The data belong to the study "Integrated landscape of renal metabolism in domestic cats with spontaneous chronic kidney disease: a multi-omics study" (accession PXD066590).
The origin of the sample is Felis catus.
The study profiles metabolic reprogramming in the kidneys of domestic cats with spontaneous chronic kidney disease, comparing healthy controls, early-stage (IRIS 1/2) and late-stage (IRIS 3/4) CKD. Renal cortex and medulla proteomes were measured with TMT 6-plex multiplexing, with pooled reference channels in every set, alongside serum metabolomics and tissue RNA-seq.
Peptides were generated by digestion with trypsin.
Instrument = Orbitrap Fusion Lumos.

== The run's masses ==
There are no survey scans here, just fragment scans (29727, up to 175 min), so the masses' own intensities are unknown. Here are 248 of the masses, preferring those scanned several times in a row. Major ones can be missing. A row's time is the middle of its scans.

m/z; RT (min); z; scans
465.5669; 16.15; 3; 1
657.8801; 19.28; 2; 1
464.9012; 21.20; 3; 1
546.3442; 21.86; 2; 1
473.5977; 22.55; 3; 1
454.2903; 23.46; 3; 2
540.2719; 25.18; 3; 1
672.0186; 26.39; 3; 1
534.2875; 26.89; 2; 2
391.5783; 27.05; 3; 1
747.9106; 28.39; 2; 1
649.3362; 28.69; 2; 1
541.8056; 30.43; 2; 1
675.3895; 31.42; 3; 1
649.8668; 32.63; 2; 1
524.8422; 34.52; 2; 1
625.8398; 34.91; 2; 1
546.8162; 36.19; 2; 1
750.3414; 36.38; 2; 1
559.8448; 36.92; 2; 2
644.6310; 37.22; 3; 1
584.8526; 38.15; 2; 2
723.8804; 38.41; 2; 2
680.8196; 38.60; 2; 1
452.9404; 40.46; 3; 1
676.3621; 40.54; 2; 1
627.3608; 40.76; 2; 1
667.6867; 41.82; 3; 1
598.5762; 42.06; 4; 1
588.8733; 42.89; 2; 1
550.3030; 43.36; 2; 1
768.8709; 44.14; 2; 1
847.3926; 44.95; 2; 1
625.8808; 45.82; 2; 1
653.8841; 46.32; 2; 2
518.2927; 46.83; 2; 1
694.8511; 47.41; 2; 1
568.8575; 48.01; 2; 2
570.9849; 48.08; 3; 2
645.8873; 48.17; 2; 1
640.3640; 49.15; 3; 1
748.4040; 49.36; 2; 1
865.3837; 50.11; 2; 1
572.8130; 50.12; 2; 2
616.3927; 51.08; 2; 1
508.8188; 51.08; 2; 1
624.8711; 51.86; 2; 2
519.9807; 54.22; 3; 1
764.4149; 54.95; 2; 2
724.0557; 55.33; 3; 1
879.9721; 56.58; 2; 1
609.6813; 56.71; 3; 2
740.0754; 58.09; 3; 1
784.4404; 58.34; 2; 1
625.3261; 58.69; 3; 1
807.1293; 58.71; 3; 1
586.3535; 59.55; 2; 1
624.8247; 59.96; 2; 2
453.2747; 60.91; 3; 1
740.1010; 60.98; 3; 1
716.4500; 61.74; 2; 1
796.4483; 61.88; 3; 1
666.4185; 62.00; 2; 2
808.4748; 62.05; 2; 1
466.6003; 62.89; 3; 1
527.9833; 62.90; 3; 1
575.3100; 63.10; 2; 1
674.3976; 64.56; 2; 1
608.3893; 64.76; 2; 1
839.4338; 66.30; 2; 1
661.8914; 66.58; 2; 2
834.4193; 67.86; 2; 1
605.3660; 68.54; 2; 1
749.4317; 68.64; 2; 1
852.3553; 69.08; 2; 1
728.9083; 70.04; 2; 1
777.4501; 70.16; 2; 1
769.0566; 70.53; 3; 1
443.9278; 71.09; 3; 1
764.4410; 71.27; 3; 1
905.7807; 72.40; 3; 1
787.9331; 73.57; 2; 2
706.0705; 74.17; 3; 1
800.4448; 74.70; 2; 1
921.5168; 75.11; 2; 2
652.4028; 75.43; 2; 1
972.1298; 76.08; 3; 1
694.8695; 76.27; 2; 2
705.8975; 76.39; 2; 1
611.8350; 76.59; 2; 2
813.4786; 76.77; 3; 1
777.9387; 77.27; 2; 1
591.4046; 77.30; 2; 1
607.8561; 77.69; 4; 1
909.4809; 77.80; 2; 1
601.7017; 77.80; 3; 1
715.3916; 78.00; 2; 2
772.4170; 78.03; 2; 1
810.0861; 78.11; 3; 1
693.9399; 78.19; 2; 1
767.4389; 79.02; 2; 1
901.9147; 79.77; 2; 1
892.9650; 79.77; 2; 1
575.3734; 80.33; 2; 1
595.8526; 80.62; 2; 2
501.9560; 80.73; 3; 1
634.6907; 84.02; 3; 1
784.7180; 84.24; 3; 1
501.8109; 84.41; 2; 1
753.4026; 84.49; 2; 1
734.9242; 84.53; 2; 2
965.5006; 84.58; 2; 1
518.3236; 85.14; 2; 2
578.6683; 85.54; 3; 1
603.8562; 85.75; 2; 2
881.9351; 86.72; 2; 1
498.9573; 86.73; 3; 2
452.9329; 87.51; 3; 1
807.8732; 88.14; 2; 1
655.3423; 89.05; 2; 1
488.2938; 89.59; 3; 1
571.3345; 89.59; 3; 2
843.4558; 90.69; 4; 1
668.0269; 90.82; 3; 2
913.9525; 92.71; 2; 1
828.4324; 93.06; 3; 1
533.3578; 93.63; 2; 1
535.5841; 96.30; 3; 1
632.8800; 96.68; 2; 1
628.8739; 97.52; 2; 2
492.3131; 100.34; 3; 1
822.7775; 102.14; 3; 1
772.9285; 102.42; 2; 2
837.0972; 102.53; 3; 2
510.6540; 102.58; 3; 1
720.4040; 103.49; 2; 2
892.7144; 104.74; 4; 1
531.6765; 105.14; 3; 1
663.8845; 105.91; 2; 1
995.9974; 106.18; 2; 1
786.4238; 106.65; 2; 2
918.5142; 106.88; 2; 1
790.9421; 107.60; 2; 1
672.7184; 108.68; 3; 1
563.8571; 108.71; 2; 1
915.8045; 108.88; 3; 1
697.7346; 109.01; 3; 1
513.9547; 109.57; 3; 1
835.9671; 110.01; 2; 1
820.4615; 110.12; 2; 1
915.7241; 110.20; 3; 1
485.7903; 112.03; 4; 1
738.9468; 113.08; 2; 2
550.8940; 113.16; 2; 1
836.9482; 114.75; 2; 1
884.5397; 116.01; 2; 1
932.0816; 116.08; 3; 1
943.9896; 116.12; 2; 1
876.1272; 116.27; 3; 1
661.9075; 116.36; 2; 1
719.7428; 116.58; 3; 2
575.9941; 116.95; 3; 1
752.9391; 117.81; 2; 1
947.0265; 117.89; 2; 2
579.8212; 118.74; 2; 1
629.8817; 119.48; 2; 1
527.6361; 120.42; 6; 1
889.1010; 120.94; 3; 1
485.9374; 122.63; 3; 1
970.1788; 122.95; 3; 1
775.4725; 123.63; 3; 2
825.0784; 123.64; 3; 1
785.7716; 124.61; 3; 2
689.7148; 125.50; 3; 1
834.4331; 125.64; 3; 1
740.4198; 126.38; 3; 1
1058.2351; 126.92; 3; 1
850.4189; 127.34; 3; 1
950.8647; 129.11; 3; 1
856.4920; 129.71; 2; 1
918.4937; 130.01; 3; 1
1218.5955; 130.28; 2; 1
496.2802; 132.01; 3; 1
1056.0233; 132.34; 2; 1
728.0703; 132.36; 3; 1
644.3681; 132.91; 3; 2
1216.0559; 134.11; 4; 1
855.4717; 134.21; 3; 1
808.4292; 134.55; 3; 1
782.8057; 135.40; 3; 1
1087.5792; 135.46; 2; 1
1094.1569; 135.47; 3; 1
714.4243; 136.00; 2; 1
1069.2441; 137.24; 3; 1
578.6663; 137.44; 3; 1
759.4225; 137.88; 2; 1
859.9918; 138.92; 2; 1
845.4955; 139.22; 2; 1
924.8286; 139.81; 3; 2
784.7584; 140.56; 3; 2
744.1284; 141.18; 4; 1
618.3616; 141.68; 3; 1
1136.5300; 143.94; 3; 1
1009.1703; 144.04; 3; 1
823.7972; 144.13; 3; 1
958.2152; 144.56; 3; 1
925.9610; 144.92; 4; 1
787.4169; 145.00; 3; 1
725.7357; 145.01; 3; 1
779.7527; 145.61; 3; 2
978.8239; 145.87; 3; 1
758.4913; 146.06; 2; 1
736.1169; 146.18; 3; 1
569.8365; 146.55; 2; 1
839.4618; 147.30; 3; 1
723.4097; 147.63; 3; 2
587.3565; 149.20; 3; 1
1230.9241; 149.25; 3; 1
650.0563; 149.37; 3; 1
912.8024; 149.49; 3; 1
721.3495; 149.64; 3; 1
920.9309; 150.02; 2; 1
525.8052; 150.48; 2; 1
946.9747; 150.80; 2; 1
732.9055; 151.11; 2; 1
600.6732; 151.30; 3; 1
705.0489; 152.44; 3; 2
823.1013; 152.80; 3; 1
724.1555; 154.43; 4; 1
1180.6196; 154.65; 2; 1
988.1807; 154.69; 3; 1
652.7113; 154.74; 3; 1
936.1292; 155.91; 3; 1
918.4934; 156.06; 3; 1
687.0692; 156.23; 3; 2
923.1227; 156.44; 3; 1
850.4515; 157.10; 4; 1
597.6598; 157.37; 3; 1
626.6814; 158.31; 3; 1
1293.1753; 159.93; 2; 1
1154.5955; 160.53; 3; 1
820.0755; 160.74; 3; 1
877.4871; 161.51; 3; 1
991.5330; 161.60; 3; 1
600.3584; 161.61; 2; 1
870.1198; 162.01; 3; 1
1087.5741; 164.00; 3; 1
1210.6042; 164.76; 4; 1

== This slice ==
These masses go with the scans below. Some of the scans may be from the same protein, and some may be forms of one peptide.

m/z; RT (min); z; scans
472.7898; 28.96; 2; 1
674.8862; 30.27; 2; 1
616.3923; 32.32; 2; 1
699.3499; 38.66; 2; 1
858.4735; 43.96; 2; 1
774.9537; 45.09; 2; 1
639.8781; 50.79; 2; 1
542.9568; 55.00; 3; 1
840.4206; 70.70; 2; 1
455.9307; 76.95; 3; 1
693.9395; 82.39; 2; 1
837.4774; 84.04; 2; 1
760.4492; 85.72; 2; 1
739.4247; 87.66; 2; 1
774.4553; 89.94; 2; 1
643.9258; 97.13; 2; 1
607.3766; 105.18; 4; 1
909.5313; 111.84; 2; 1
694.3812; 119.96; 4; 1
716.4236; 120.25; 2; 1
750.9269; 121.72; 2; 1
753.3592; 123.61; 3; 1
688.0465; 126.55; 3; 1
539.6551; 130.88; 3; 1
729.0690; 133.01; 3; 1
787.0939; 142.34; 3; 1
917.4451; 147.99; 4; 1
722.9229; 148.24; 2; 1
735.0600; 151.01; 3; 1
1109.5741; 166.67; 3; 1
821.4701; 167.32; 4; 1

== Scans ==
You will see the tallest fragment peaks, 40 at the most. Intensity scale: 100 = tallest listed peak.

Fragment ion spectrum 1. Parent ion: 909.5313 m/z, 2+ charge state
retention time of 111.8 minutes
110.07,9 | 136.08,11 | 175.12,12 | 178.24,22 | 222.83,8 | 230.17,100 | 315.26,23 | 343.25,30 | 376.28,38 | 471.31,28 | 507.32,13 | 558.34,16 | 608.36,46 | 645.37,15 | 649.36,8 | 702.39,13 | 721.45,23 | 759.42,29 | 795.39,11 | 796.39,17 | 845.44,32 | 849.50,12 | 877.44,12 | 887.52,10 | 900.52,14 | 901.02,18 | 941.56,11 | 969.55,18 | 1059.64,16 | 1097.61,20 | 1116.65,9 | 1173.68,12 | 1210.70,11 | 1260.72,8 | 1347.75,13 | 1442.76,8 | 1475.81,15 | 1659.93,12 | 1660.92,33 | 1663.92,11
Peaks accounted for: y1+ +K[+229.1629] 376.28 | y2+ +M 507.32 | y3+ +T 608.36 | y4+ +I 721.45 | y5+ +Q 849.50 | y7+ +PL 1059.64 | y8+ +G 1116.65 | y9+ +G 1173.68 | y10+ +S 1260.72 | y11+ +S 1347.75 | y12+ +Q 1475.81 | b1+ +[+229.1629]-I 343.25 | b2+ +Q 471.31 | b3+ +S 558.34 | b4+ +S 645.37 | b5+ +G 702.39 | b6+ +G 759.42 | b8+ +PL 969.55 | b9+ +Q 1097.61 | b10+ +I 1210.70 | a1+ 315.26 | a8+ 941.56 | p-H2O++ 900.52 | p-NH3++ 901.02 | intact tag 230.17
Proposed sequence: [+229.1629]-IQSSGGPLQITMK[+229.1629]
P(correct): 0.99
Other possibilities: none in contention
From: DNA/pantothenate metabolism flavoprotein C-terminal domain-containing protein (PPCS, A0ABI8ABK9)

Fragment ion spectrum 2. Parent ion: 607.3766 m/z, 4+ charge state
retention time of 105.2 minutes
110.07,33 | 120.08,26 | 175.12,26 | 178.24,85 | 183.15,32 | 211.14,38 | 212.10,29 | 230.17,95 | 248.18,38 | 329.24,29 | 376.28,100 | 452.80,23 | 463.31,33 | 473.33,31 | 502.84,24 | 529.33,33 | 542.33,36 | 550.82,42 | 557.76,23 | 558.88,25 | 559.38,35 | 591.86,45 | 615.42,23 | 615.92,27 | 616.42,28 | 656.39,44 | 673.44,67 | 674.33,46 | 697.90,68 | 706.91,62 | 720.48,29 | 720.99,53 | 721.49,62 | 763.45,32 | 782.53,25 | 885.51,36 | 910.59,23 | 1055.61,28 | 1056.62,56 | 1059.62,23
Peaks accounted for: y1+ +K[+229.1629] 376.28 | y2+ +S 463.31 | y4+ +PL 673.44 | b6++ 542.33 | b7++ +V 591.86 | b8++ +E 656.39 | b9++ +T 706.91 | b10++ +I 763.45 | b9-H2O++ 697.90 | intact tag 230.17
Proposed sequence: [+229.1629]-K[+229.1629]ENGPVVETIQVPLSK[+229.1629] with an M+1 precursor
P(correct): 0.90
Other possibilities: none in contention
From: polyribonucleotide nucleotidyltransferase (PNPT1, A0ABI7VQZ0)

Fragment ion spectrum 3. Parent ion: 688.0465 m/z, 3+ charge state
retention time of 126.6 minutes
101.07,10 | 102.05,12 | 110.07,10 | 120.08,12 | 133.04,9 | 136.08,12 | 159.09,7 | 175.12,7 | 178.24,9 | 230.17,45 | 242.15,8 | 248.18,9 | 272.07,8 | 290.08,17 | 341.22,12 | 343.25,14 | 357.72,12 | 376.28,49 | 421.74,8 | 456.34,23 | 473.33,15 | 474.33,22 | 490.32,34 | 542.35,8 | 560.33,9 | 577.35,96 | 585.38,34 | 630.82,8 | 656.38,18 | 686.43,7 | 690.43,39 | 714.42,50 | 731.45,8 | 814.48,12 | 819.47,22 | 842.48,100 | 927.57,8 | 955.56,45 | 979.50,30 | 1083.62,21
Peaks accounted for: y1+ +K[+229.1629] 376.28 | y2+ +N 490.32 | y3+ +S 577.35 | y4+ +I 690.43 | y5+ +E 819.47 | y6+ +C[+57.0215] 979.50 | b1+ +[+229.1629]-L 343.25 | b2+ +L 456.34 | b3+ +E 585.38 | b4+ +E 714.42 | b5+ +Q 842.48 | b6+ +L 955.56 | b7+ +Q 1083.62 | y3-NH3+ 560.33 | a4+ 686.43 | a5+ 814.48 | a6+ 927.57 | QL internal 242.15 | C[+57.0215]E-H2O internal 272.07 | C[+57.0215]E internal 290.08 | immonium Q 101.07 | immonium E 102.05 | immonium C(cam) 133.04 | intact tag 230.17
Proposed sequence: [+229.1629]-LLEEQLQC[+57.0215]EISNK[+229.1629]
P(correct): 0.99
Other possibilities: none in contention
From: Ribosome receptor lysine/proline rich domain-containing protein (KTN1, A0ABI7YLP5)

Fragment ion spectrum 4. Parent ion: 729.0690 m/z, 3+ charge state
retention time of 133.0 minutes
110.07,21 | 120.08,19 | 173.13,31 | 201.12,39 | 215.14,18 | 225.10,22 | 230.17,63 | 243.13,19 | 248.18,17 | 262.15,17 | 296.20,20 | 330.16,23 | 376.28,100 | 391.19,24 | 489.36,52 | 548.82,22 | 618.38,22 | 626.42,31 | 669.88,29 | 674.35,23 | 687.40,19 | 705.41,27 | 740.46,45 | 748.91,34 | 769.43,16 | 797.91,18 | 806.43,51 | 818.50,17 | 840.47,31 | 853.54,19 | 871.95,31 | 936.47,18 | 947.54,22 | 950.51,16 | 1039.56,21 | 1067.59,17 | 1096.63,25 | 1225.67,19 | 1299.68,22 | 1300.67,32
Peaks accounted for: y7+ 769.43 | y8+ +A 840.47 | y11+ +GAA 1039.56 | b3+ +[+229.1629]-QFL 618.38 | b4+ +S 705.41 | b5+ +L 818.50 | b6+ +E 947.54 | b4-H2O+ 687.40 | immonium F 120.08 | intact tag 230.17
Proposed sequence: [+229.1629]-QFLSLEQAGAAAAQNLPAR
P(correct): 0.90
Other possibilities: none in contention
From: A-kinase anchor protein 2 C-terminal domain-containing protein (MISP, A0ABI8A4P2)

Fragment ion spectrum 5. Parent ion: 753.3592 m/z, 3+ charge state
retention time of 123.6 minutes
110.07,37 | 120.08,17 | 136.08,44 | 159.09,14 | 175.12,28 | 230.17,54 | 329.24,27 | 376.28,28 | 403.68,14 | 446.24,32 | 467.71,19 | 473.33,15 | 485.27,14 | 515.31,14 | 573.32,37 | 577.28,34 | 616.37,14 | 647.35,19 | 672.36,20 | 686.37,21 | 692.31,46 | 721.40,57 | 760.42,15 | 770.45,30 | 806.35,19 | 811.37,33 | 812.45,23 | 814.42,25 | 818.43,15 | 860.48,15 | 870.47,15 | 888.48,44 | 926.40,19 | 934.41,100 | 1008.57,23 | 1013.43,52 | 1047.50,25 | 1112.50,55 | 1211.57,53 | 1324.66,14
Peaks accounted for: y1+ +R 175.12 | y6+ 811.37 | y7+ +D 926.40 | y8+ +S 1013.43 | y9+ +V 1112.50 | y10+ +V 1211.57 | y11+ +I 1324.66 | b2+ +[+229.1629]-TD 446.24 | b3+ +M 577.28 | b4+ +D 692.31 | b5+ +N 806.35 | b6+ +Q 934.41 | b7+ +I 1047.50 | immonium Y 136.08 | intact tag 230.17
Proposed sequence: [+229.1629]-TDMDNQIVVSDYVQMDR
P(correct): 0.99
Other possibilities: none in contention
From: T-complex protein 1 subunit delta (CCT4, A0ABI7VRY6)

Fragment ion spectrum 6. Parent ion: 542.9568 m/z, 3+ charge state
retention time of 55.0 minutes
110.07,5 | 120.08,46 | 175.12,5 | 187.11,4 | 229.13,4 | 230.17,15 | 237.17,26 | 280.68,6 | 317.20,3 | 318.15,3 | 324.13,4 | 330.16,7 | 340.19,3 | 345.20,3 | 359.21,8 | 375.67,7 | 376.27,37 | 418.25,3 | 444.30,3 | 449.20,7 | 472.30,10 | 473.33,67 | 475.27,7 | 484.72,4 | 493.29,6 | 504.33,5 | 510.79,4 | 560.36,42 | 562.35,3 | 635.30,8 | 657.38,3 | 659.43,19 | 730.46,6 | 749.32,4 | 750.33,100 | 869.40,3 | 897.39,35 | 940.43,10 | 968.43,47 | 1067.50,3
Peaks accounted for: y1+ +K[+229.1629] 376.27 | y2+ +P 473.33 | y2++ 237.17 | y3+ +S 560.36 | y3++ 280.68 | y4+ +V 659.43 | y5+ +A 730.46 | b1+ +[+229.1629]-S 317.20 | b2+ +T 418.25 | b3+ +G 475.27 | b4+ +C[+57.0215] 635.30 | b5+ +D 750.33 | b6+ +F 897.39 | b7+ +A 968.43 | b8+ +V 1067.50 | a6+ 869.40 | a7+ 940.43 | VS internal 187.11 | immonium F 120.08 | intact tag 230.17
Proposed sequence: [+229.1629]-STGC[+57.0215]DFAVSPK[+229.1629]
P(correct): 0.99
Other possibilities: none in contention
From: Succinyl-CoA:3-ketoacid-coenzyme A transferase (OXCT1, A0ABI7Z214)

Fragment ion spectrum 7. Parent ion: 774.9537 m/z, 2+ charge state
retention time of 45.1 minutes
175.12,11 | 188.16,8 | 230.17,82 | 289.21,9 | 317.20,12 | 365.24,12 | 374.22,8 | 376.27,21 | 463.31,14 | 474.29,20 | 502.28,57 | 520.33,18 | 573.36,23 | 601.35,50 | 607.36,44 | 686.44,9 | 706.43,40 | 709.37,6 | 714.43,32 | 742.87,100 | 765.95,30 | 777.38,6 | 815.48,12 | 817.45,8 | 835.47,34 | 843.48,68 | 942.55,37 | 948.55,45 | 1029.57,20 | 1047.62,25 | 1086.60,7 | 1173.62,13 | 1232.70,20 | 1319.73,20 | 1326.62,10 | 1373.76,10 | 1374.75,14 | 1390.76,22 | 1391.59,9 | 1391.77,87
Peaks accounted for: y1+ +K[+229.1629] 376.27 | y2+ +S 463.31 | y3+ +G 520.33 | y4+ +S 607.36 | y5+ +V 706.43 | y6+ +E 835.47 | y7+ +L 948.55 | y8+ +V 1047.62 | y10+ +GQ 1232.70 | b1+ +[+229.1629]-S 317.20 | b2+ +G 374.22 | b3+ +Q 502.28 | b4+ +V 601.35 | b5+ +L 714.43 | b6+ +E 843.48 | b7+ +V 942.55 | b8+ +S 1029.57 | b9+ +G 1086.60 | b10+ +S 1173.62 | y6-H2O+ 817.45 | a1+ 289.21 | a3+ 474.29 | a4+ 573.36 | a5+ 686.44 | a6+ 815.48 | p-H2O++ 765.95 | intact tag 230.17
Proposed sequence: [+229.1629]-SGQVLEVSGSK[+229.1629]
P(correct): 0.99
Other possibilities: none in contention
From: V-type proton ATPase subunit B, brain isoform (PGM1, A0ABI7ZMF7)

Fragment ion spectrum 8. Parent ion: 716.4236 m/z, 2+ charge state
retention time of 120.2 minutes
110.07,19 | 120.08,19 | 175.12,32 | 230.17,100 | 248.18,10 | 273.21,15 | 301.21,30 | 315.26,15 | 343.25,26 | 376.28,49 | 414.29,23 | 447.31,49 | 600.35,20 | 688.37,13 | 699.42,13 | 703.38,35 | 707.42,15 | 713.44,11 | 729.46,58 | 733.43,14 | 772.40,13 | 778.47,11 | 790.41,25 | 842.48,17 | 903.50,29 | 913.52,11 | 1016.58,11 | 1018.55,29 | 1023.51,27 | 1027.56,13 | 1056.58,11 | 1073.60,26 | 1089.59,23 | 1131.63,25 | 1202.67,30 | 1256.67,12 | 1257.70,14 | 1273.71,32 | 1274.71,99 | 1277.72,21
Peaks accounted for: y1+ +R 175.12 | y7+ 729.46 | y10+ +SSD 1018.55 | y11+ +L 1131.63 | b1+ +[+229.1629]-A 301.21 | b2+ +L 414.29 | b5+ +SSD 703.38 | b6+ +S 790.41 | b7+ +I 903.50 | b8+ +L 1016.58 | b9+ +G 1073.60 | b6-H2O+ 772.40 | a1+ 273.21 | p-H2O++ 707.42 | intact tag 230.17
Proposed sequence: [+229.1629]-ALSSDSILGLAR
P(correct): 0.99
Other possibilities: none in contention
From: A-kinase anchor protein 2 C-terminal domain-containing protein (MISP, A0ABI8A4P2)

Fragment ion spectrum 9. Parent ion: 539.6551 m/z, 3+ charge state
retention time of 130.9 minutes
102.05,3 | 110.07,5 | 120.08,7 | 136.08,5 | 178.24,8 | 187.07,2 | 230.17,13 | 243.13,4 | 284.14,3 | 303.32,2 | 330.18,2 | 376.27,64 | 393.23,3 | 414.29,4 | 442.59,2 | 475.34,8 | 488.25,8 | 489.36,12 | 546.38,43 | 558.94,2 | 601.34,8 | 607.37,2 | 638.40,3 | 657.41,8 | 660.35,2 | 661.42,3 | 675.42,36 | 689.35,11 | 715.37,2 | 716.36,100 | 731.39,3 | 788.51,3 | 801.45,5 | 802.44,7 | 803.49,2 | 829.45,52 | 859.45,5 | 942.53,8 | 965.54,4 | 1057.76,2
Peaks accounted for: y1+ +K[+229.1629] 376.27 | y2+ +I 489.36 | y3+ +G 546.38 | y4+ +E 675.42 | y5+ +I 788.51 | b2+ +[+229.1629]-EE 488.25 | b3+ +I 601.34 | b4+ +D 716.36 | b5+ +I 829.45 | b6+ +I 942.53 | y4-H2O+ 657.41 | a5+ 801.45 | EG internal 187.07 | EI internal 243.13 | immonium E 102.05 | intact tag 230.17
Proposed sequence: [+229.1629]-EEIDIIEGIK[+229.1629]
P(correct): 0.99
Other possibilities: none in contention
From: Succinate--CoA ligase [GDP-forming] subunit beta, mitochondrial (SUCLG2, A0ABI7W7C0)

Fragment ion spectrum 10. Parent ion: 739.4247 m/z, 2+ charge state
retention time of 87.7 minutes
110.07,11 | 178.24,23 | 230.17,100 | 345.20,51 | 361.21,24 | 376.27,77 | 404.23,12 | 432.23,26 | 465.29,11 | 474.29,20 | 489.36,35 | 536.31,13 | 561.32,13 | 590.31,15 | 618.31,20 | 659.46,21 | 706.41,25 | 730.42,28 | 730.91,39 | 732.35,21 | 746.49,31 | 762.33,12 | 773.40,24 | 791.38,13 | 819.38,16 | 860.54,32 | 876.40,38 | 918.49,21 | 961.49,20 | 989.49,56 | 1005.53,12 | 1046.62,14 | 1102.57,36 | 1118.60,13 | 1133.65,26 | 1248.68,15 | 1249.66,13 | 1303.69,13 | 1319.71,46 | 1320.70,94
Peaks accounted for: y1+ +K[+229.1629] 376.27 | y2+ +I 489.36 | y4+ +GI 659.46 | y5+ +S 746.49 | y6+ +N 860.54 | y7+ +W 1046.62 | y8+ +S 1133.65 | b1+ +[+229.1629]-D 345.20 | b2+ +S 432.23 | b3+ +W 618.31 | b4+ +N 732.35 | b5+ +S 819.38 | b6+ +G 876.40 | b7+ +I 989.49 | b8+ +I 1102.57 | a2+ 404.23 | a3+ 590.31 | a5+ 791.38 | a7+ 961.49 | p-H2O++ 730.42 | p-NH3++ 730.91 | intact tag 230.17
Proposed sequence: [+229.1629]-DSWNSGIIK[+229.1629]
P(correct): 0.99
Other possibilities: none in contention
From: MICOS complex subunit MIC13 (A0ABI7ZTI4)

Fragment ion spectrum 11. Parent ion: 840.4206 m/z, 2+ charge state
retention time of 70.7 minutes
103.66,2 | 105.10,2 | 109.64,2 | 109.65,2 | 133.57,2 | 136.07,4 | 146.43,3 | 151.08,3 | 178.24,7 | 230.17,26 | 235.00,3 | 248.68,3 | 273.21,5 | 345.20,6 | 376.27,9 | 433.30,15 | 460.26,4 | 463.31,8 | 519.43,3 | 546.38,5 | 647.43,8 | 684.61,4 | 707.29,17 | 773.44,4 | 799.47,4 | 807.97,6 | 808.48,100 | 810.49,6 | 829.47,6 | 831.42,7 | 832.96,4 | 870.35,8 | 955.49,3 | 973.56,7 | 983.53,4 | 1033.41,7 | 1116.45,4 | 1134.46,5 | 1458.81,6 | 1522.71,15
Peaks accounted for: y1+ +K[+229.1629] 376.27 | y2+ +G 433.30 | y3+ +I 546.38 | y4+ +T 647.43 | y5+ +Y 810.49 | y6+ +Y 973.56 | b1+ +[+229.1629]-D 345.20 | b4+ +C[+57.0215]SD 707.29 | b5+ +Y 870.35 | b6+ +Y 1033.41 | b7+ +T 1134.46 | b7-H2O+ 1116.45 | immonium Y 136.07 | intact tag 230.17
Proposed sequence: [+229.1629]-DC[+57.0215]SDYYTIGK[+229.1629]
P(correct): 0.99
Other possibilities: none in contention
From: Fibrinogen C-terminal domain-containing protein (FGL2, A0ABI7ZCD3)

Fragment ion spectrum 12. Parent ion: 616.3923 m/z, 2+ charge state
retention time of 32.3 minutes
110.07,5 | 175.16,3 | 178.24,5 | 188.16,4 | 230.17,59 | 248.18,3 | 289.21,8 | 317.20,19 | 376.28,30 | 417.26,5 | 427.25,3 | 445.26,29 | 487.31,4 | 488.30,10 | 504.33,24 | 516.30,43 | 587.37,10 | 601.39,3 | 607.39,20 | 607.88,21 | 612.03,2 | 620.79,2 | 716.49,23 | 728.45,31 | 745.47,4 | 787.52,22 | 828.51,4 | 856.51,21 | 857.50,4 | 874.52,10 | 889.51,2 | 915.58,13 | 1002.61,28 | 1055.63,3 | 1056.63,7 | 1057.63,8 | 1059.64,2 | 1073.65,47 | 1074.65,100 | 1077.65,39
Peaks accounted for: y1+ +K[+229.1629] 376.28 | y2+ +Q 504.33 | y4+ +VL 716.49 | y5+ +A 787.52 | y6+ +Q 915.58 | b1+ +[+229.1629]-S 317.20 | b2+ +Q 445.26 | b3+ +A 516.30 | b5+ +VL 728.45 | b6+ +Q 856.51 | y2-NH3+ 487.31 | b2-H2O+ 427.25 | a1+ 289.21 | a2+ 417.26 | a3+ 488.30 | a6+ 828.51 | p-H2O++ 607.39 | p-NH3++ 607.88 | intact tag 230.17
Proposed sequence: [+229.1629]-SQAVLQK[+229.1629]
P(correct): 0.98
Other possibilities: none in contention
From: MICOS complex subunit MIC13 (A0ABI7ZTI4)

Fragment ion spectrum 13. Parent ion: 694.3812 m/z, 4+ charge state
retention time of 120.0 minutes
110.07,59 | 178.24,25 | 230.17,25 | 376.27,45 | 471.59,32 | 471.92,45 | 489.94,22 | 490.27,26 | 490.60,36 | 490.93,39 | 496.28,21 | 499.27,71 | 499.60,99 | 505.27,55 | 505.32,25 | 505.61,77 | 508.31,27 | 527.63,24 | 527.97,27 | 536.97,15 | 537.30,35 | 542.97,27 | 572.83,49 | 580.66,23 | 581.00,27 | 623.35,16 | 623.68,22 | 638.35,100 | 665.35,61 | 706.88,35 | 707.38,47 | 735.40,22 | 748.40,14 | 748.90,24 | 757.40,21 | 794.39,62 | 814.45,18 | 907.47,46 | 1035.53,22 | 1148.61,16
Peaks accounted for: y1+ +K[+229.1629] 376.27 | y2+ +E 505.32 | y3+ +C[+57.0215] 665.35 | y4+ +E 794.39 | y5+ +L 907.47 | y6+ +Q 1035.53 | y7+ +L 1148.61 | b5++ 508.31 | b6++ +E 572.83 | b7++ +M 638.35 | b8++ +H 706.88 | b8+++ 471.59 | b9++ +T 757.40 | b9+++ 505.27 | b10+++ +L 542.97 | b11+++ +L 580.66 | b12+++ +Q 623.35 | b9-H2O++ 748.40 | immonium H 110.07 | intact tag 230.17 | b8+++ isotope 471.92 | b9+++ isotope 505.61 | b11+++ isotope 581.00 | b12+++ isotope 623.68 | b8++ isotope 707.38 | b9-H2O++ isotope 748.90
Proposed sequence: [+229.1629]-LK[+229.1629]EADEMHTLLQLEC[+57.0215]EK[+229.1629]
P(correct): 0.99
Other possibilities: none in contention
From: Ribosome receptor lysine/proline rich domain-containing protein (KTN1, A0ABI7YLP5)

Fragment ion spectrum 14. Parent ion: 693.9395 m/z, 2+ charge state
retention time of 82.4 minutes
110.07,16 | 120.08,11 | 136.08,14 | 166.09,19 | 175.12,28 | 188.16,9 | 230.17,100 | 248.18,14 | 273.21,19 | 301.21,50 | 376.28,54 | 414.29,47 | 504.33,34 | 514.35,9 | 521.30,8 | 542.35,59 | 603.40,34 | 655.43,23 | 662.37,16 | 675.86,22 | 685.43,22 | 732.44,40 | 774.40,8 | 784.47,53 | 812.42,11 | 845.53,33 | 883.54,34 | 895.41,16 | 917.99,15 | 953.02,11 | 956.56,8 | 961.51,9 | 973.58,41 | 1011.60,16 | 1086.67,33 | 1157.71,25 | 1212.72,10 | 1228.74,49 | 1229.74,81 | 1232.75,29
Peaks accounted for: y1+ +K[+229.1629] 376.28 | y2+ +Q 504.33 | y3+ +V 603.40 | y4+ +E 732.44 | y5+ +L 845.53 | y6+ +Q 973.58 | y7+ +L 1086.67 | b1+ +[+229.1629]-A 301.21 | b2+ +L 414.29 | b3+ +Q 542.35 | b4+ +L 655.43 | b5+ +E 784.47 | b6+ +V 883.54 | b7+ +Q 1011.60 | y6-NH3+ 956.56 | a1+ 273.21 | a3+ 514.35 | p-NH3++ 685.43 | intact tag 230.17
Proposed sequence: [+229.1629]-ALQLEVQK[+229.1629]
P(correct): 0.99
Other possibilities: none in contention
From: Ribosome receptor lysine/proline rich domain-containing protein (KTN1, A0ABI7YLP5)

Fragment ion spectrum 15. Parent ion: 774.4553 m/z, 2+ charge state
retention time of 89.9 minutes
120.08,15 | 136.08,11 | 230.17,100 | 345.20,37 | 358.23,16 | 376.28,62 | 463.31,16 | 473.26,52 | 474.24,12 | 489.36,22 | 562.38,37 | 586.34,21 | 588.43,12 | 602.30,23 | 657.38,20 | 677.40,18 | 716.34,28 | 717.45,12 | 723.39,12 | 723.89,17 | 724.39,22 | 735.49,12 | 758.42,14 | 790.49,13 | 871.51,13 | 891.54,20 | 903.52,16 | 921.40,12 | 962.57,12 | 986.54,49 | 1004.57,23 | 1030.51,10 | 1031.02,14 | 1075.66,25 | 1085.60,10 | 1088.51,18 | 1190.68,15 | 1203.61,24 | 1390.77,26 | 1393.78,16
Peaks accounted for: y1+ +K[+229.1629] 376.28 | y2+ +S 463.31 | y3+ +V 562.38 | y4+ +D 677.40 | y5+ +L 790.49 | y6+ +T 891.54 | y7+ +A 962.57 | y8+ +L 1075.66 | y9+ +D 1190.68 | b1+ +[+229.1629]-Q 358.23 | b2+ +D 473.26 | b3+ +L 586.34 | b4+ +A 657.38 | b5+ +T 758.42 | b6+ +L 871.51 | b7+ +D 986.54 | b8+ +V 1085.60 | intact tag 230.17
Proposed sequence: [+229.1629]-QDLATLDVSK[+229.1629]
P(correct): 0.99
Other possibilities: none in contention
From: protein-synthesizing GTPase (EIF2S3, A0ABI7Y8D6)

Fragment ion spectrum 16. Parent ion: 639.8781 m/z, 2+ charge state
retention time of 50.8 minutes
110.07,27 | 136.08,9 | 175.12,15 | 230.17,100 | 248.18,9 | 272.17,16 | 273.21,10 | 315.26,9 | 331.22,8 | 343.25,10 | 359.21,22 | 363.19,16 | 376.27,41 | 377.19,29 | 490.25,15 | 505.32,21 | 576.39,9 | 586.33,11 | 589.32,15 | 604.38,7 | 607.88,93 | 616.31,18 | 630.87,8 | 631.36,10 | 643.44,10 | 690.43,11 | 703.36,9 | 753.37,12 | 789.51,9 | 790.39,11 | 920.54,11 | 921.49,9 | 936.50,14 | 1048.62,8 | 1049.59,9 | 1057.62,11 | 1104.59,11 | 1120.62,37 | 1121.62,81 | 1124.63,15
Peaks accounted for: y1+ +K[+229.1629] 376.27 | y3+ +SL 576.39 | y4+ +N 690.43 | y5+ +V 789.51 | y6+ +M 920.54 | b1+ +[+229.1629]-E 359.21 | b2+ +M 490.25 | b3+ +V 589.32 | b4+ +N 703.36 | b5+ +S 790.39 | a1+ 331.22 | p-H2O++ 630.87 | p-NH3++ 631.36 | intact tag 230.17
Proposed sequence: [+229.1629]-EMVNSLK[+229.1629]
P(correct): 0.99
Other possibilities: none in contention
From: Fibrinogen C-terminal domain-containing protein (FGL2, A0ABI7ZCD3)

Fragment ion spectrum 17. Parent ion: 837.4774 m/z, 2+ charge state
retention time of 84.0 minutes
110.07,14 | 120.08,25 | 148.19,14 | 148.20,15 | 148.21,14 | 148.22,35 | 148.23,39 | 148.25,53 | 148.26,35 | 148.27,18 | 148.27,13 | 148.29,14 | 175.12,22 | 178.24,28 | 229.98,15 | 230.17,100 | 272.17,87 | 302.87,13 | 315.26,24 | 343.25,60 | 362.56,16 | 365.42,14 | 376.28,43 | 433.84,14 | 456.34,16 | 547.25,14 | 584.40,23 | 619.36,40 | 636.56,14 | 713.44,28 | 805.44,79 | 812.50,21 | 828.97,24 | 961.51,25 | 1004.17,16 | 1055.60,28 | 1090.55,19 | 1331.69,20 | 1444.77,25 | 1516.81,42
Peaks accounted for: y1+ +K[+229.1629] 376.28 | y3+ +EN 619.36 | y6+ +VQD 961.51 | y7+ +E 1090.55 | y9+ +LQ 1331.69 | b1+ +[+229.1629]-L 343.25 | b2+ +L 456.34 | b3+ +Q 584.40 | b4+ +E 713.44 | b5+ +V 812.50 | b7+ +QD 1055.60 | a1+ 315.26 | p-NH3++ 828.97 | intact tag 230.17
Proposed sequence: [+229.1629]-LLQEVQDENK[+229.1629]
P(correct): 0.99
Other possibilities: none in contention
From: Ribosome receptor lysine/proline rich domain-containing protein (KTN1, A0ABI7YLP5)

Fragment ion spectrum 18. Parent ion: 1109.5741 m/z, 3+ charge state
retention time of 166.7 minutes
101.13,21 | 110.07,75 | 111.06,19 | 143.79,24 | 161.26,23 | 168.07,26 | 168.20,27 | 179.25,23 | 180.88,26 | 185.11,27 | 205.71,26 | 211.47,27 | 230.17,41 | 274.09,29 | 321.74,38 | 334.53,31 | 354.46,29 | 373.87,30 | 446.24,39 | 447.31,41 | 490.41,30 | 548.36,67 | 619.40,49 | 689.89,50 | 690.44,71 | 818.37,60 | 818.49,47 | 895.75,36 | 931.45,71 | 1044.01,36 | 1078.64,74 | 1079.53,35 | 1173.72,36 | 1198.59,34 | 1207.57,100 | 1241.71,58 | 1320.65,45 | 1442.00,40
Peaks accounted for: y2+ +AK[+229.1629] 447.31 | y3+ +T 548.36 | y4+ +A 619.40 | y5+ +A 690.44 | y6+ +Q 818.49 | y8+ +FL 1078.64 | y9+ +Y 1241.71 | y10++ +H 689.89 | b2+ +[+229.1629]-SE 446.24 | b5+ +EEN 818.37 | b6+ +L 931.45 | b8+ +FE 1207.57 | b9+ +I 1320.65 | b18++ 1198.59 | immonium H 110.07 | intact tag 230.17
Proposed sequence: [+229.1629]-SEEENLFEIITADEVHYFLQAATAK[+229.1629]
P(correct): 0.99
Other possibilities: none in contention
From: Pleckstrin (PLEK, A0ABI7Z0C4)

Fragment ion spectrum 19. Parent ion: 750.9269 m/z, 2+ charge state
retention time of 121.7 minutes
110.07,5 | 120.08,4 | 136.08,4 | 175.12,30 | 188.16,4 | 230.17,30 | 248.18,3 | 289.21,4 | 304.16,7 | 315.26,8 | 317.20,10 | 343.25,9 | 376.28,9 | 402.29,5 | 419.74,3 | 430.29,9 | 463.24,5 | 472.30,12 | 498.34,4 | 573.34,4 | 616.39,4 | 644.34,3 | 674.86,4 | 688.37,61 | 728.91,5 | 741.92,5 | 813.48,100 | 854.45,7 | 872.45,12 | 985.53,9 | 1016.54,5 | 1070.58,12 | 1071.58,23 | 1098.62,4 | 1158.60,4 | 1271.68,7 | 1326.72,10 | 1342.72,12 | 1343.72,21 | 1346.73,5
Peaks accounted for: y1+ +R 175.12 | y7+ 813.48 | y10+ +ETD 1158.60 | b1+ +[+229.1629]-L 343.25 | b2+ +E 472.30 | b3+ +T 573.34 | b4+ +D 688.37 | b6+ +PS 872.45 | b7+ +I 985.53 | b8+ +I 1098.62 | b6-H2O+ 854.45 | a1+ 315.26 | p-H2O++ 741.92 | intact tag 230.17
Proposed sequence: [+229.1629]-LETDPSIILDR
P(correct): 0.99
Other possibilities: none in contention
From: DNA/pantothenate metabolism flavoprotein C-terminal domain-containing protein (PPCS, A0ABI8ABK9)

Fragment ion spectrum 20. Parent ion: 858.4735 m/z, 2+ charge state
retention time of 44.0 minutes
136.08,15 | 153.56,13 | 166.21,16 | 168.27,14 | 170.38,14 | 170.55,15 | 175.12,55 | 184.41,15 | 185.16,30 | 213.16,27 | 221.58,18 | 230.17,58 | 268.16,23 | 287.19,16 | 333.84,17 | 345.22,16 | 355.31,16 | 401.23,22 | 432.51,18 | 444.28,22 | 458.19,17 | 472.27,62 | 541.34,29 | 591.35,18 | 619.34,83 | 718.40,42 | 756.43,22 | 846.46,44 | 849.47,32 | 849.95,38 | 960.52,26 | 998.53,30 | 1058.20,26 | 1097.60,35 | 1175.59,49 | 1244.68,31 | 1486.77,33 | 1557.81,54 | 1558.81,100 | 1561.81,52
Peaks accounted for: y1+ +R 175.12 | y3+ +AV 345.22 | y5+ +PV 541.34 | y7+ +SQ 756.43 | y9+ +QN 998.53 | y10+ +V 1097.60 | y11+ +F 1244.68 | b1+ +[+229.1629]-G 287.19 | b3+ +GG 401.23 | b4+ +A 472.27 | b5+ +F 619.34 | b6+ +V 718.40 | b7+ +Q 846.46 | b10+ +NSQ 1175.59 | a4+ 444.28 | a5+ 591.35 | p-H2O++ 849.47 | p-NH3++ 849.95 | PVA internal 268.16 | intact tag 230.17
Proposed sequence: [+229.1629]-GGGAFVQNSQPVAVR
P(correct): 0.99
Other possibilities: none in contention
From: Kinesin-like protein (KIF5B, A0ABI7ZCV5)

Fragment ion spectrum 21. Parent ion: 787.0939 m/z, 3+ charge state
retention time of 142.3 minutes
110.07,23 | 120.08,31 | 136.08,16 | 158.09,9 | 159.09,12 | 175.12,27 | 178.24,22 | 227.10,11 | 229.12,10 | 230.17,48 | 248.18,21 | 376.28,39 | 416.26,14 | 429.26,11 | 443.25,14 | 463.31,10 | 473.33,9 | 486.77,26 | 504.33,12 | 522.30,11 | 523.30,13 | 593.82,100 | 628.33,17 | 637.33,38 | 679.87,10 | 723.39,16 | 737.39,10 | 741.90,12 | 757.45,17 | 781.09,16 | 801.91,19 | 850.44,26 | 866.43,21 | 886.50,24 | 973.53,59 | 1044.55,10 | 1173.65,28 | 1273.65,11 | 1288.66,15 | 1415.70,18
Peaks accounted for: y1+ +R 175.12 | y3+ +QL 416.26 | y6+ +ELV 757.45 | y7+ +E 886.50 | y8+ +S 973.53 | y10+ +SL 1173.65 | y11+ +D 1288.66 | b5++ 443.25 | b6++ +S 486.77 | b8++ +VD 593.82 | b9+ +S 1273.65 | b9++ 637.33 | b11++ +LS 737.39 | b12++ +E 801.91 | b13++ +E 866.43 | y1-NH3+ 158.09 | b9-H2O++ 628.33 | p-H2O+++ 781.09 | intact tag 230.17
Proposed sequence: [+229.1629]-RQLEESVDSLSEELVQLR
P(correct): 0.99
Other possibilities: none in contention
From: Kinesin-like protein (KIF5B, A0ABI7ZCV5)

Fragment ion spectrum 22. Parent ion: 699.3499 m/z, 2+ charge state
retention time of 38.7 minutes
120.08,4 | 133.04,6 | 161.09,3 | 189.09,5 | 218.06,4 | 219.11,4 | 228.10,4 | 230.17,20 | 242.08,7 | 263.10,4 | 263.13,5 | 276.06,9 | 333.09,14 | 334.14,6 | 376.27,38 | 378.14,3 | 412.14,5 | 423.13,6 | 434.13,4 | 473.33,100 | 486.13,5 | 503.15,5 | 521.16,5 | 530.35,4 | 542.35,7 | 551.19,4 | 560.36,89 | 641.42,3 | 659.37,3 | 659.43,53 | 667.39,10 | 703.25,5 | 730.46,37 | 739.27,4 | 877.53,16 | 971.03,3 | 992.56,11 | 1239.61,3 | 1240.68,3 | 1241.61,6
Compared with scan 6, this peptide measures about 229.16 Da lighter. The peaks in common include that scan's y1+, y2+, y3+, y4+ and y5+. Moved by the same mass: scan 6's b2+ to 189.09, b5+ to 521.16, b7+ to 739.27.
Peaks accounted for: y1+ +K[+229.1629] 376.27 | y2+ +P 473.33 | y3+ +S 560.36 | y4+ +V 659.43 | y5+ +A 730.46 | y6+ +F 877.53 | y7+ +D 992.56 | b2+ +ST 189.09 | b5+ +GC[+57.0215]D 521.16 | b7+ +FA 739.27 | y3-H2O+ 542.35 | y4-H2O+ 641.42 | b3-H2O+ 228.10 | b5-H2O+ 503.15 | a2+ 161.09 | GC[+57.0215] internal 218.06 | FA internal 219.11 | DF internal 263.10 | C[+57.0215]D internal 276.06 | GC[+57.0215]D internal 333.09 | DFA internal 334.14 | C[+57.0215]DF internal 423.13 | TGC[+57.0215]D internal 434.13 | immonium F 120.08 | immonium C(cam) 133.04 | intact tag 230.17
Proposed sequence: STGC[+57.0215]DFAVSPK[+229.1629]
P(correct): 0.99
Other possibilities: none in contention
From: Succinyl-CoA:3-ketoacid-coenzyme A transferase (OXCT1, A0ABI7Z214)

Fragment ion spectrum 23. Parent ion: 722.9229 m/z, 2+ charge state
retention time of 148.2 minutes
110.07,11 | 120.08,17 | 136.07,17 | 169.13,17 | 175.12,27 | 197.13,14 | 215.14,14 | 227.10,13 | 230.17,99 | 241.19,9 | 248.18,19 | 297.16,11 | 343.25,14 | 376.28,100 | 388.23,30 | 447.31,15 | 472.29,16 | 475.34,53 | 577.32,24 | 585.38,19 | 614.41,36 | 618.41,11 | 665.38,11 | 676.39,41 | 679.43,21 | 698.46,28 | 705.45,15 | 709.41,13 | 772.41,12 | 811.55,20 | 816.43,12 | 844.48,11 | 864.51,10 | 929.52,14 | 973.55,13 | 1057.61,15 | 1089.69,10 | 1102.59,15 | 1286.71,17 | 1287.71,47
Peaks accounted for: y1+ +R 175.12 | y3+ +NV 388.23 | y8+ 973.55 | y9+ +E 1102.59 | b1+ +[+229.1629]-L 343.25 | b2+ +E 472.29 | b3+ +L 585.38 | b4+ +L 698.46 | b5+ +L 811.55 | b7+ +MD 1057.61 | intact tag 230.17
Proposed sequence: [+229.1629]-LELLLMDNVR
P(correct): 0.99
Other possibilities: none in contention
From: Integrin subunit alpha 3 (ITGA3, A0ABI7Z194)

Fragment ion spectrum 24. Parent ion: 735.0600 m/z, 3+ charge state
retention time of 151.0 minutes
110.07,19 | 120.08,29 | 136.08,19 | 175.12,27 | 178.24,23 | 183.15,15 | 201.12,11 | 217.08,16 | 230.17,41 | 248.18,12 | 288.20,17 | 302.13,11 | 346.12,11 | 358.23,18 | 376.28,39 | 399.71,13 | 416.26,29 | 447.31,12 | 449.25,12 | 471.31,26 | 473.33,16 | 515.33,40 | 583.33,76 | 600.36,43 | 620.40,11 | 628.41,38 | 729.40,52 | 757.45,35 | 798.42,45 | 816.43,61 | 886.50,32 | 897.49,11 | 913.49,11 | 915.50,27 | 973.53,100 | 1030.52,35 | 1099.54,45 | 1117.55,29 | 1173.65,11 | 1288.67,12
Compared with scan 21, the neutral mass is about 156.10 Da lighter. Shared peaks include scan 21's y1+, y3+, y6+, y7+, y8+, y10+ and y11+. Shifted by that mass: scan 21's b9+ to 1117.55 (b8+ here).
Peaks accounted for: y1+ +R 175.12 | y2+ +L 288.20 | y3+ +Q 416.26 | y4+ +V 515.33 | y5+ +L 628.41 | y6+ +E 757.45 | y7+ +E 886.50 | y8+ +S 973.53 | y10+ +SL 1173.65 | y11+ +D 1288.67 | b1+ +[+229.1629]-Q 358.23 | b2+ +L 471.31 | b3+ +E 600.36 | b4+ +E 729.40 | b5+ +S 816.43 | b6+ +V 915.50 | b7+ +D 1030.52 | b8+ +S 1117.55 | b3-NH3+ 583.33 | b5-H2O+ 798.42 | b6-H2O+ 897.49 | b8-H2O+ 1099.54 | SL internal 201.12 | ES internal 217.08 | SVD internal 302.13 | EES internal 346.12 | intact tag 230.17
Proposed sequence: [+229.1629]-QLEESVDSLSEELVQLR
P(correct): 0.99
Other possibilities: none in contention
From: Kinesin-like protein (KIF5B, A0ABI7ZCV5)

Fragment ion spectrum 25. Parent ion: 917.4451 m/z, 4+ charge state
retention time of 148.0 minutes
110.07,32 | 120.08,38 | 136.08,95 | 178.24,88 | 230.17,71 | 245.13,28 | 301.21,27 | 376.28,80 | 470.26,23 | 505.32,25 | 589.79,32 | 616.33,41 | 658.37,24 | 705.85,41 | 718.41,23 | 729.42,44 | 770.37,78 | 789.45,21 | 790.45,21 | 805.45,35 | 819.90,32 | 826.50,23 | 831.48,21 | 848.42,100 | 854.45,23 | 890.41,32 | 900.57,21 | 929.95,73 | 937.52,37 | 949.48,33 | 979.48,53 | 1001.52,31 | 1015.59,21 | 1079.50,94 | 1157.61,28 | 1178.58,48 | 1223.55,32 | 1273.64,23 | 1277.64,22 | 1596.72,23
Peaks accounted for: y6+ 718.41 | y7+ +A 789.45 | y8+ +C[+57.0215] 949.48 | y10+ +NC[+57.0215] 1223.55 | y13+ +PFE 1596.72 | b6+ 890.41 | b10+ 1273.64 | b11++ +H 705.85 | b12++ +E 770.37 | b13++ +V 819.90 | b14++ +G 848.42 | b15++ +Y 929.95 | b16++ +V 979.48 | PF internal 245.13 | immonium H 110.07 | immonium F 120.08 | immonium Y 136.08 | intact tag 230.17 | y7+ isotope 790.45
Proposed sequence: [+229.1629]-VADEMDVNIGHEVGYVIPFENC[+57.0215]C[+57.0215]ASETILR
P(correct): 0.90
Other possibilities: none in contention
From: Helicase ATP-binding domain-containing protein (DHX32, A0ABI7WZS1)

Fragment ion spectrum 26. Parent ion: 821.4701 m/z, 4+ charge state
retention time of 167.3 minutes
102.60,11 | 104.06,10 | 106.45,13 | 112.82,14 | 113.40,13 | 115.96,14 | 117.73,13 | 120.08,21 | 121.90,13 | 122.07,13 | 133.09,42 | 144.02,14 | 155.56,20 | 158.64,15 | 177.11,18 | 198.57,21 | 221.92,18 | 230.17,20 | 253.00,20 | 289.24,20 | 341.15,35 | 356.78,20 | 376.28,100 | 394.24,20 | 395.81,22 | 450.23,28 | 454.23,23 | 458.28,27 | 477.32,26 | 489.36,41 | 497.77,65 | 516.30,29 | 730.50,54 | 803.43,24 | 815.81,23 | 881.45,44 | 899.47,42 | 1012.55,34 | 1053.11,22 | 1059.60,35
Peaks accounted for: y1+ +K[+229.1629] 376.28 | y2+ +L 489.36 | y5+ +GAL 730.50 | b2+ +[+229.1629]-DI 458.28 | b7+ 899.47 | b8+ +I 1012.55 | b7-H2O+ 881.45 | PEN internal 341.15 | IPEN internal 454.23 | immonium F 120.08 | intact tag 230.17
Proposed sequence: [+229.1629]-DIPDGATILVGGFGLC[+57.0215]GIPENLIGALLK[+229.1629] with an M+1 precursor
P(correct): 0.60
Other possibilities: none in contention
From: Succinyl-CoA:3-ketoacid-coenzyme A transferase (OXCT1, A0ABI7Z214), if the peptide is right

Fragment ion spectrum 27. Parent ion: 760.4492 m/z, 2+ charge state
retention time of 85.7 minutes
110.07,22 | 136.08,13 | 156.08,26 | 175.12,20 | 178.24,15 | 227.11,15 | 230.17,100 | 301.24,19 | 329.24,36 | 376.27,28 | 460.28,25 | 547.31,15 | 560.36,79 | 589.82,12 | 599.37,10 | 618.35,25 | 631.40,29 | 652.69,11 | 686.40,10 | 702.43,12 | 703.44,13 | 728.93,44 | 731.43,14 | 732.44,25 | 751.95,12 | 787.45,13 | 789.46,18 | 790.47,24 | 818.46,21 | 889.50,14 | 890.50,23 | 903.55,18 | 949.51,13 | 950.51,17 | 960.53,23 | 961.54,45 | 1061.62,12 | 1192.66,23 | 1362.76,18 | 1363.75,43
Peaks accounted for: y1+ +K[+229.1629] 376.27 | y3+ +PS 560.36 | y4+ +A 631.40 | y5+ +A 702.43 | y6+ +S 789.46 | b1+ +[+229.1629]-V 329.24 | b2+ +M 460.28 | b3+ +S 547.31 | b4+ +A 618.35 | b5+ +L 731.43 | b6+ +S 818.46 | b7+ +A 889.50 | b8+ +A 960.53 | a1+ 301.24 | a5+ 703.44 | a6+ 790.47 | intact tag 230.17
Proposed sequence: [+229.1629]-VMSALSAAPSK[+229.1629]
P(correct): 0.99
Other possibilities: none in contention
From: MICOS complex subunit MIC13 (A0ABI7ZTI4)

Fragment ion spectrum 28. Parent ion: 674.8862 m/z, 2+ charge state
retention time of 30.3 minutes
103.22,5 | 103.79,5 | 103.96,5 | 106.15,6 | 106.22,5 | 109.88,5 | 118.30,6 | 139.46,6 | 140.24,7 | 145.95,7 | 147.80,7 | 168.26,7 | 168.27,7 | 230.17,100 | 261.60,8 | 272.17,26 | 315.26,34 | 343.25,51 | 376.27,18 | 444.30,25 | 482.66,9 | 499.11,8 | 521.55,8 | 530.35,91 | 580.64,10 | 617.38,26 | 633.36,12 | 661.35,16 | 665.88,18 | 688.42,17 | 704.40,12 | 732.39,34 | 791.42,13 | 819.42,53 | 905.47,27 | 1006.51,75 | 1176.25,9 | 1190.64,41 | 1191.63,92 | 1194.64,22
Peaks accounted for: y1+ +K[+229.1629] 376.27 | y3+ +PG 530.35 | y4+ +S 617.38 | y5+ +A 688.42 | y7+ +GC[+57.0215] 905.47 | y8+ +T 1006.51 | b1+ +[+229.1629]-I 343.25 | b2+ +T 444.30 | b4+ +GC[+57.0215] 661.35 | b5+ +A 732.39 | b6+ +S 819.42 | a1+ 315.26 | a4+ 633.36 | a6+ 791.42 | p-H2O++ 665.88 | intact tag 230.17
Proposed sequence: [+229.1629]-ITGC[+57.0215]ASPGK[+229.1629]
P(correct): 0.99
Other possibilities: none in contention
From: T-complex protein 1 subunit delta (CCT4, A0ABI7VRY6)

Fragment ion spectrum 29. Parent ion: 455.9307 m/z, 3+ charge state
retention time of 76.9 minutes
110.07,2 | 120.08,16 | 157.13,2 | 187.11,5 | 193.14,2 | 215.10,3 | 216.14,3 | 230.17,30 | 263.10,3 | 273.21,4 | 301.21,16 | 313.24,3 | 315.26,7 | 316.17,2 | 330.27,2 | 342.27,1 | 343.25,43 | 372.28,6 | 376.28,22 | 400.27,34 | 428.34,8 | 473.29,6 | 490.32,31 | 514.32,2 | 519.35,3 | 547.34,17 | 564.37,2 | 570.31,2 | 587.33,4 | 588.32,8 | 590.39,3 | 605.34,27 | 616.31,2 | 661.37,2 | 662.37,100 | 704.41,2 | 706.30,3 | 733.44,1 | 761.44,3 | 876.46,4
Peaks accounted for: y1+ +K[+229.1629] 376.28 | y2+ +N 490.32 | y3+ +D 605.34 | y4+ +V 704.41 | b1+ +[+229.1629]-A 301.21 | b2+ +V 400.27 | b3+ +F 547.34 | b4+ +D 662.37 | b5+ +V 761.44 | b6+ +D 876.46 | y2-NH3+ 473.29 | y3-H2O+ 587.33 | y3-NH3+ 588.32 | a1+ 273.21 | a2+ 372.28 | a3+ 519.35 | a5+ 733.44 | DV-CO internal 187.11 | DV internal 215.10 | FD internal 263.10 | immonium F 120.08 | intact tag 230.17
Proposed sequence: [+229.1629]-AVFDVDNK[+229.1629]
P(correct): 0.99
Other possibilities: none in contention
From: Succinyl-CoA:3-ketoacid-coenzyme A transferase (OXCT1, A0ABI7Z214)

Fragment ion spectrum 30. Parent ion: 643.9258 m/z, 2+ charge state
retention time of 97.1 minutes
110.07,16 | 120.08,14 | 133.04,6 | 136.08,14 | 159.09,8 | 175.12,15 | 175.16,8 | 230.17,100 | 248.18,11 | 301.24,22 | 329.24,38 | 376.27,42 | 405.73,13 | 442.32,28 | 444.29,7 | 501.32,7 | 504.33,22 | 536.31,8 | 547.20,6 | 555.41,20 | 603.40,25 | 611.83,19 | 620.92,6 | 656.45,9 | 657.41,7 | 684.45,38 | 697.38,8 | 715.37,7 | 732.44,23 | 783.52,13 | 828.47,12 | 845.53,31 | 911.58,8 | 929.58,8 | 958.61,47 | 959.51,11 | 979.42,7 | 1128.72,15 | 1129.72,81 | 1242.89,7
Peaks accounted for: y1+ +K[+229.1629] 376.27 | y2+ +Q 504.33 | y3+ +V 603.40 | y4+ +E 732.44 | y5+ +L 845.53 | y6+ +I 958.61 | b1+ +[+229.1629]-V 329.24 | b2+ +I 442.32 | b3+ +L 555.41 | b4+ +E 684.45 | b5+ +V 783.52 | b6+ +Q 911.58 | a1+ 301.24 | a4+ 656.45 | intact tag 230.17
Proposed sequence: [+229.1629]-VILEVQK[+229.1629]
P(correct): 0.45
Other possibilities: [+229.1629]-VIELVQK[+229.1629], probability 0.30
Two adjacent residues could be the other way round.

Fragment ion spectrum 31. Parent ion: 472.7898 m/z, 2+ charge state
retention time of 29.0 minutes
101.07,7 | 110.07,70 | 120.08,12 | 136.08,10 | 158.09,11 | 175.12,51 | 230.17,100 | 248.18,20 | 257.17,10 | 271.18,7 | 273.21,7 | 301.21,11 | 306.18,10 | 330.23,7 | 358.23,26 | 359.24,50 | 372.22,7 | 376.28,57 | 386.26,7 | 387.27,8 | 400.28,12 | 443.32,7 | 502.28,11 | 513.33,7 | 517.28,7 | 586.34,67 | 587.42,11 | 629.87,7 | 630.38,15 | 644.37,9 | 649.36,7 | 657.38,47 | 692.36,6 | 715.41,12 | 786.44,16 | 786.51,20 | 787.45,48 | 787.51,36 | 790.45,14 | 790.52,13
Peaks accounted for: y1+ +R 175.12 | y3+ +AI 359.24 | y6+ +VAD 644.37 | b1+ +[+229.1629]-A 301.21 | b2+ +V 400.28 | b4+ +AD 586.34 | b5+ +A 657.38 | y1-NH3+ 158.09 | y2-NH3+ 271.18 | a1+ 273.21 | a3+ 443.32 | intact tag 230.17
Proposed sequence: [+229.1629]-AVADAIR
P(correct): 0.90
Other possibilities: none in contention
From: T-complex protein 1 subunit delta (CCT4, A0ABI7VRY6)

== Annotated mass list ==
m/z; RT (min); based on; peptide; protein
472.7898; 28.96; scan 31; [+229.1629]-AVADAIR; CCT4
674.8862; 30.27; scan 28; [+229.1629]-ITGC[+57.0215]ASPGK[+229.1629]; CCT4
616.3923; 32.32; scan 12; [+229.1629]-SQAVLQK[+229.1629]; MICOS complex subunit MIC13 (A0ABI7ZTI4)
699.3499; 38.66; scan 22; STGC[+57.0215]DFAVSPK[+229.1629]; OXCT1
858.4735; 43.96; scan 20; [+229.1629]-GGGAFVQNSQPVAVR; KIF5B
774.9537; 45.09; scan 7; [+229.1629]-SGQVLEVSGSK[+229.1629]; PGM1
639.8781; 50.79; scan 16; [+229.1629]-EMVNSLK[+229.1629]; FGL2
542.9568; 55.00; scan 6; [+229.1629]-STGC[+57.0215]DFAVSPK[+229.1629]; OXCT1
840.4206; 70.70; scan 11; [+229.1629]-DC[+57.0215]SDYYTIGK[+229.1629]; FGL2
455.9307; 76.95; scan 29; [+229.1629]-AVFDVDNK[+229.1629]; OXCT1
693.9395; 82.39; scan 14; [+229.1629]-ALQLEVQK[+229.1629]; KTN1
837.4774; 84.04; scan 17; [+229.1629]-LLQEVQDENK[+229.1629]; KTN1
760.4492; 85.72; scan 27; [+229.1629]-VMSALSAAPSK[+229.1629]; MICOS complex subunit MIC13 (A0ABI7ZTI4)
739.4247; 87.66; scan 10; [+229.1629]-DSWNSGIIK[+229.1629]; MICOS complex subunit MIC13 (A0ABI7ZTI4)
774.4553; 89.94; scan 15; [+229.1629]-QDLATLDVSK[+229.1629]; EIF2S3
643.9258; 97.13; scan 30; [+229.1629]-VILEVQK[+229.1629] (only a guess); -
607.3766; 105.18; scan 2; [+229.1629]-K[+229.1629]ENGPVVETIQVPLSK[+229.1629] with an M+1 precursor; PNPT1
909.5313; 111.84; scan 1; [+229.1629]-IQSSGGPLQITMK[+229.1629]; PPCS
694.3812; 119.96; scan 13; [+229.1629]-LK[+229.1629]EADEMHTLLQLEC[+57.0215]EK[+229.1629]; KTN1
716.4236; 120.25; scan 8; [+229.1629]-ALSSDSILGLAR; MISP
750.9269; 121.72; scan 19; [+229.1629]-LETDPSIILDR; PPCS
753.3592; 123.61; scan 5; [+229.1629]-TDMDNQIVVSDYVQMDR; CCT4
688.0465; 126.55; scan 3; [+229.1629]-LLEEQLQC[+57.0215]EISNK[+229.1629]; KTN1
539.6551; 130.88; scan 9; [+229.1629]-EEIDIIEGIK[+229.1629]; SUCLG2
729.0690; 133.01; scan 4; [+229.1629]-QFLSLEQAGAAAAQNLPAR; MISP
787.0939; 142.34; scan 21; [+229.1629]-RQLEESVDSLSEELVQLR; KIF5B
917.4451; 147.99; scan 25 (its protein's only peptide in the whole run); [+229.1629]-VADEMDVNIGHEVGYVIPFENC[+57.0215]C[+57.0215]ASETILR; DHX32 (rests on one peptide)
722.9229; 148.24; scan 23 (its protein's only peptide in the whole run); [+229.1629]-LELLLMDNVR; ITGA3 (rests on one peptide)
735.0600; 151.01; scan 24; [+229.1629]-QLEESVDSLSEELVQLR; KIF5B
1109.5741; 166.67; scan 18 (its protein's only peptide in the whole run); [+229.1629]-SEEENLFEIITADEVHYFLQAATAK[+229.1629]; PLEK (rests on one peptide)
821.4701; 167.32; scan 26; [+229.1629]-DIPDGATILVGGFGLC[+57.0215]GIPENLIGALLK[+229.1629] with an M+1 precursor (uncertain); OXCT1, if the peptide is right

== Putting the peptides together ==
- Scans 1 and 19: 2 peptides of DNA/pantothenate metabolism flavoprotein C-terminal domain-containing protein (PPCS, A0ABI8ABK9). These scans cover residues 271-283 and 307-317 of its 386 residues.
- Scans 3, 13, 14 and 17: 4 peptides of Ribosome receptor lysine/proline rich domain-containing protein (KTN1, A0ABI7YLP5). These scans cover residues 684-696, 709-716, 939-948 and 1099-1115 of its 1330 residues.
- Scans 4 and 8: 2 peptides of A-kinase anchor protein 2 C-terminal domain-containing protein (MISP, A0ABI8A4P2). These scans cover residues 170-188 and 364-375 of its 750 residues.
- Scans 5, 28 and 31: 3 peptides of T-complex protein 1 subunit delta (CCT4, A0ABI7VRY6). These scans cover residues 132-138, 347-363 and 465-473 of its 628 residues.
- Scans 6, 22 and 29: 2 peptides of Succinyl-CoA:3-ketoacid-coenzyme A transferase (OXCT1, A0ABI7Z214). These scans cover residues 474-481 and 501-511 of its 520 residues. Scan 26 may belong here too.
- Scans 10, 12 and 27: 3 peptides of MICOS complex subunit MIC13 (A0ABI7ZTI4). These scans cover residues 229-235 and 274-293 of its 310 residues.
- Scans 11 and 16: 2 peptides of Fibrinogen C-terminal domain-containing protein (FGL2, A0ABI7ZCD3). These scans cover residues 87-93 and 213-222 of its 440 residues.
- Scans 20, 21 and 24: 3 peptides of Kinesin-like protein (KIF5B, A0ABI7ZCV5). These scans cover residues 658-675 and 907-921 of its 928 residues.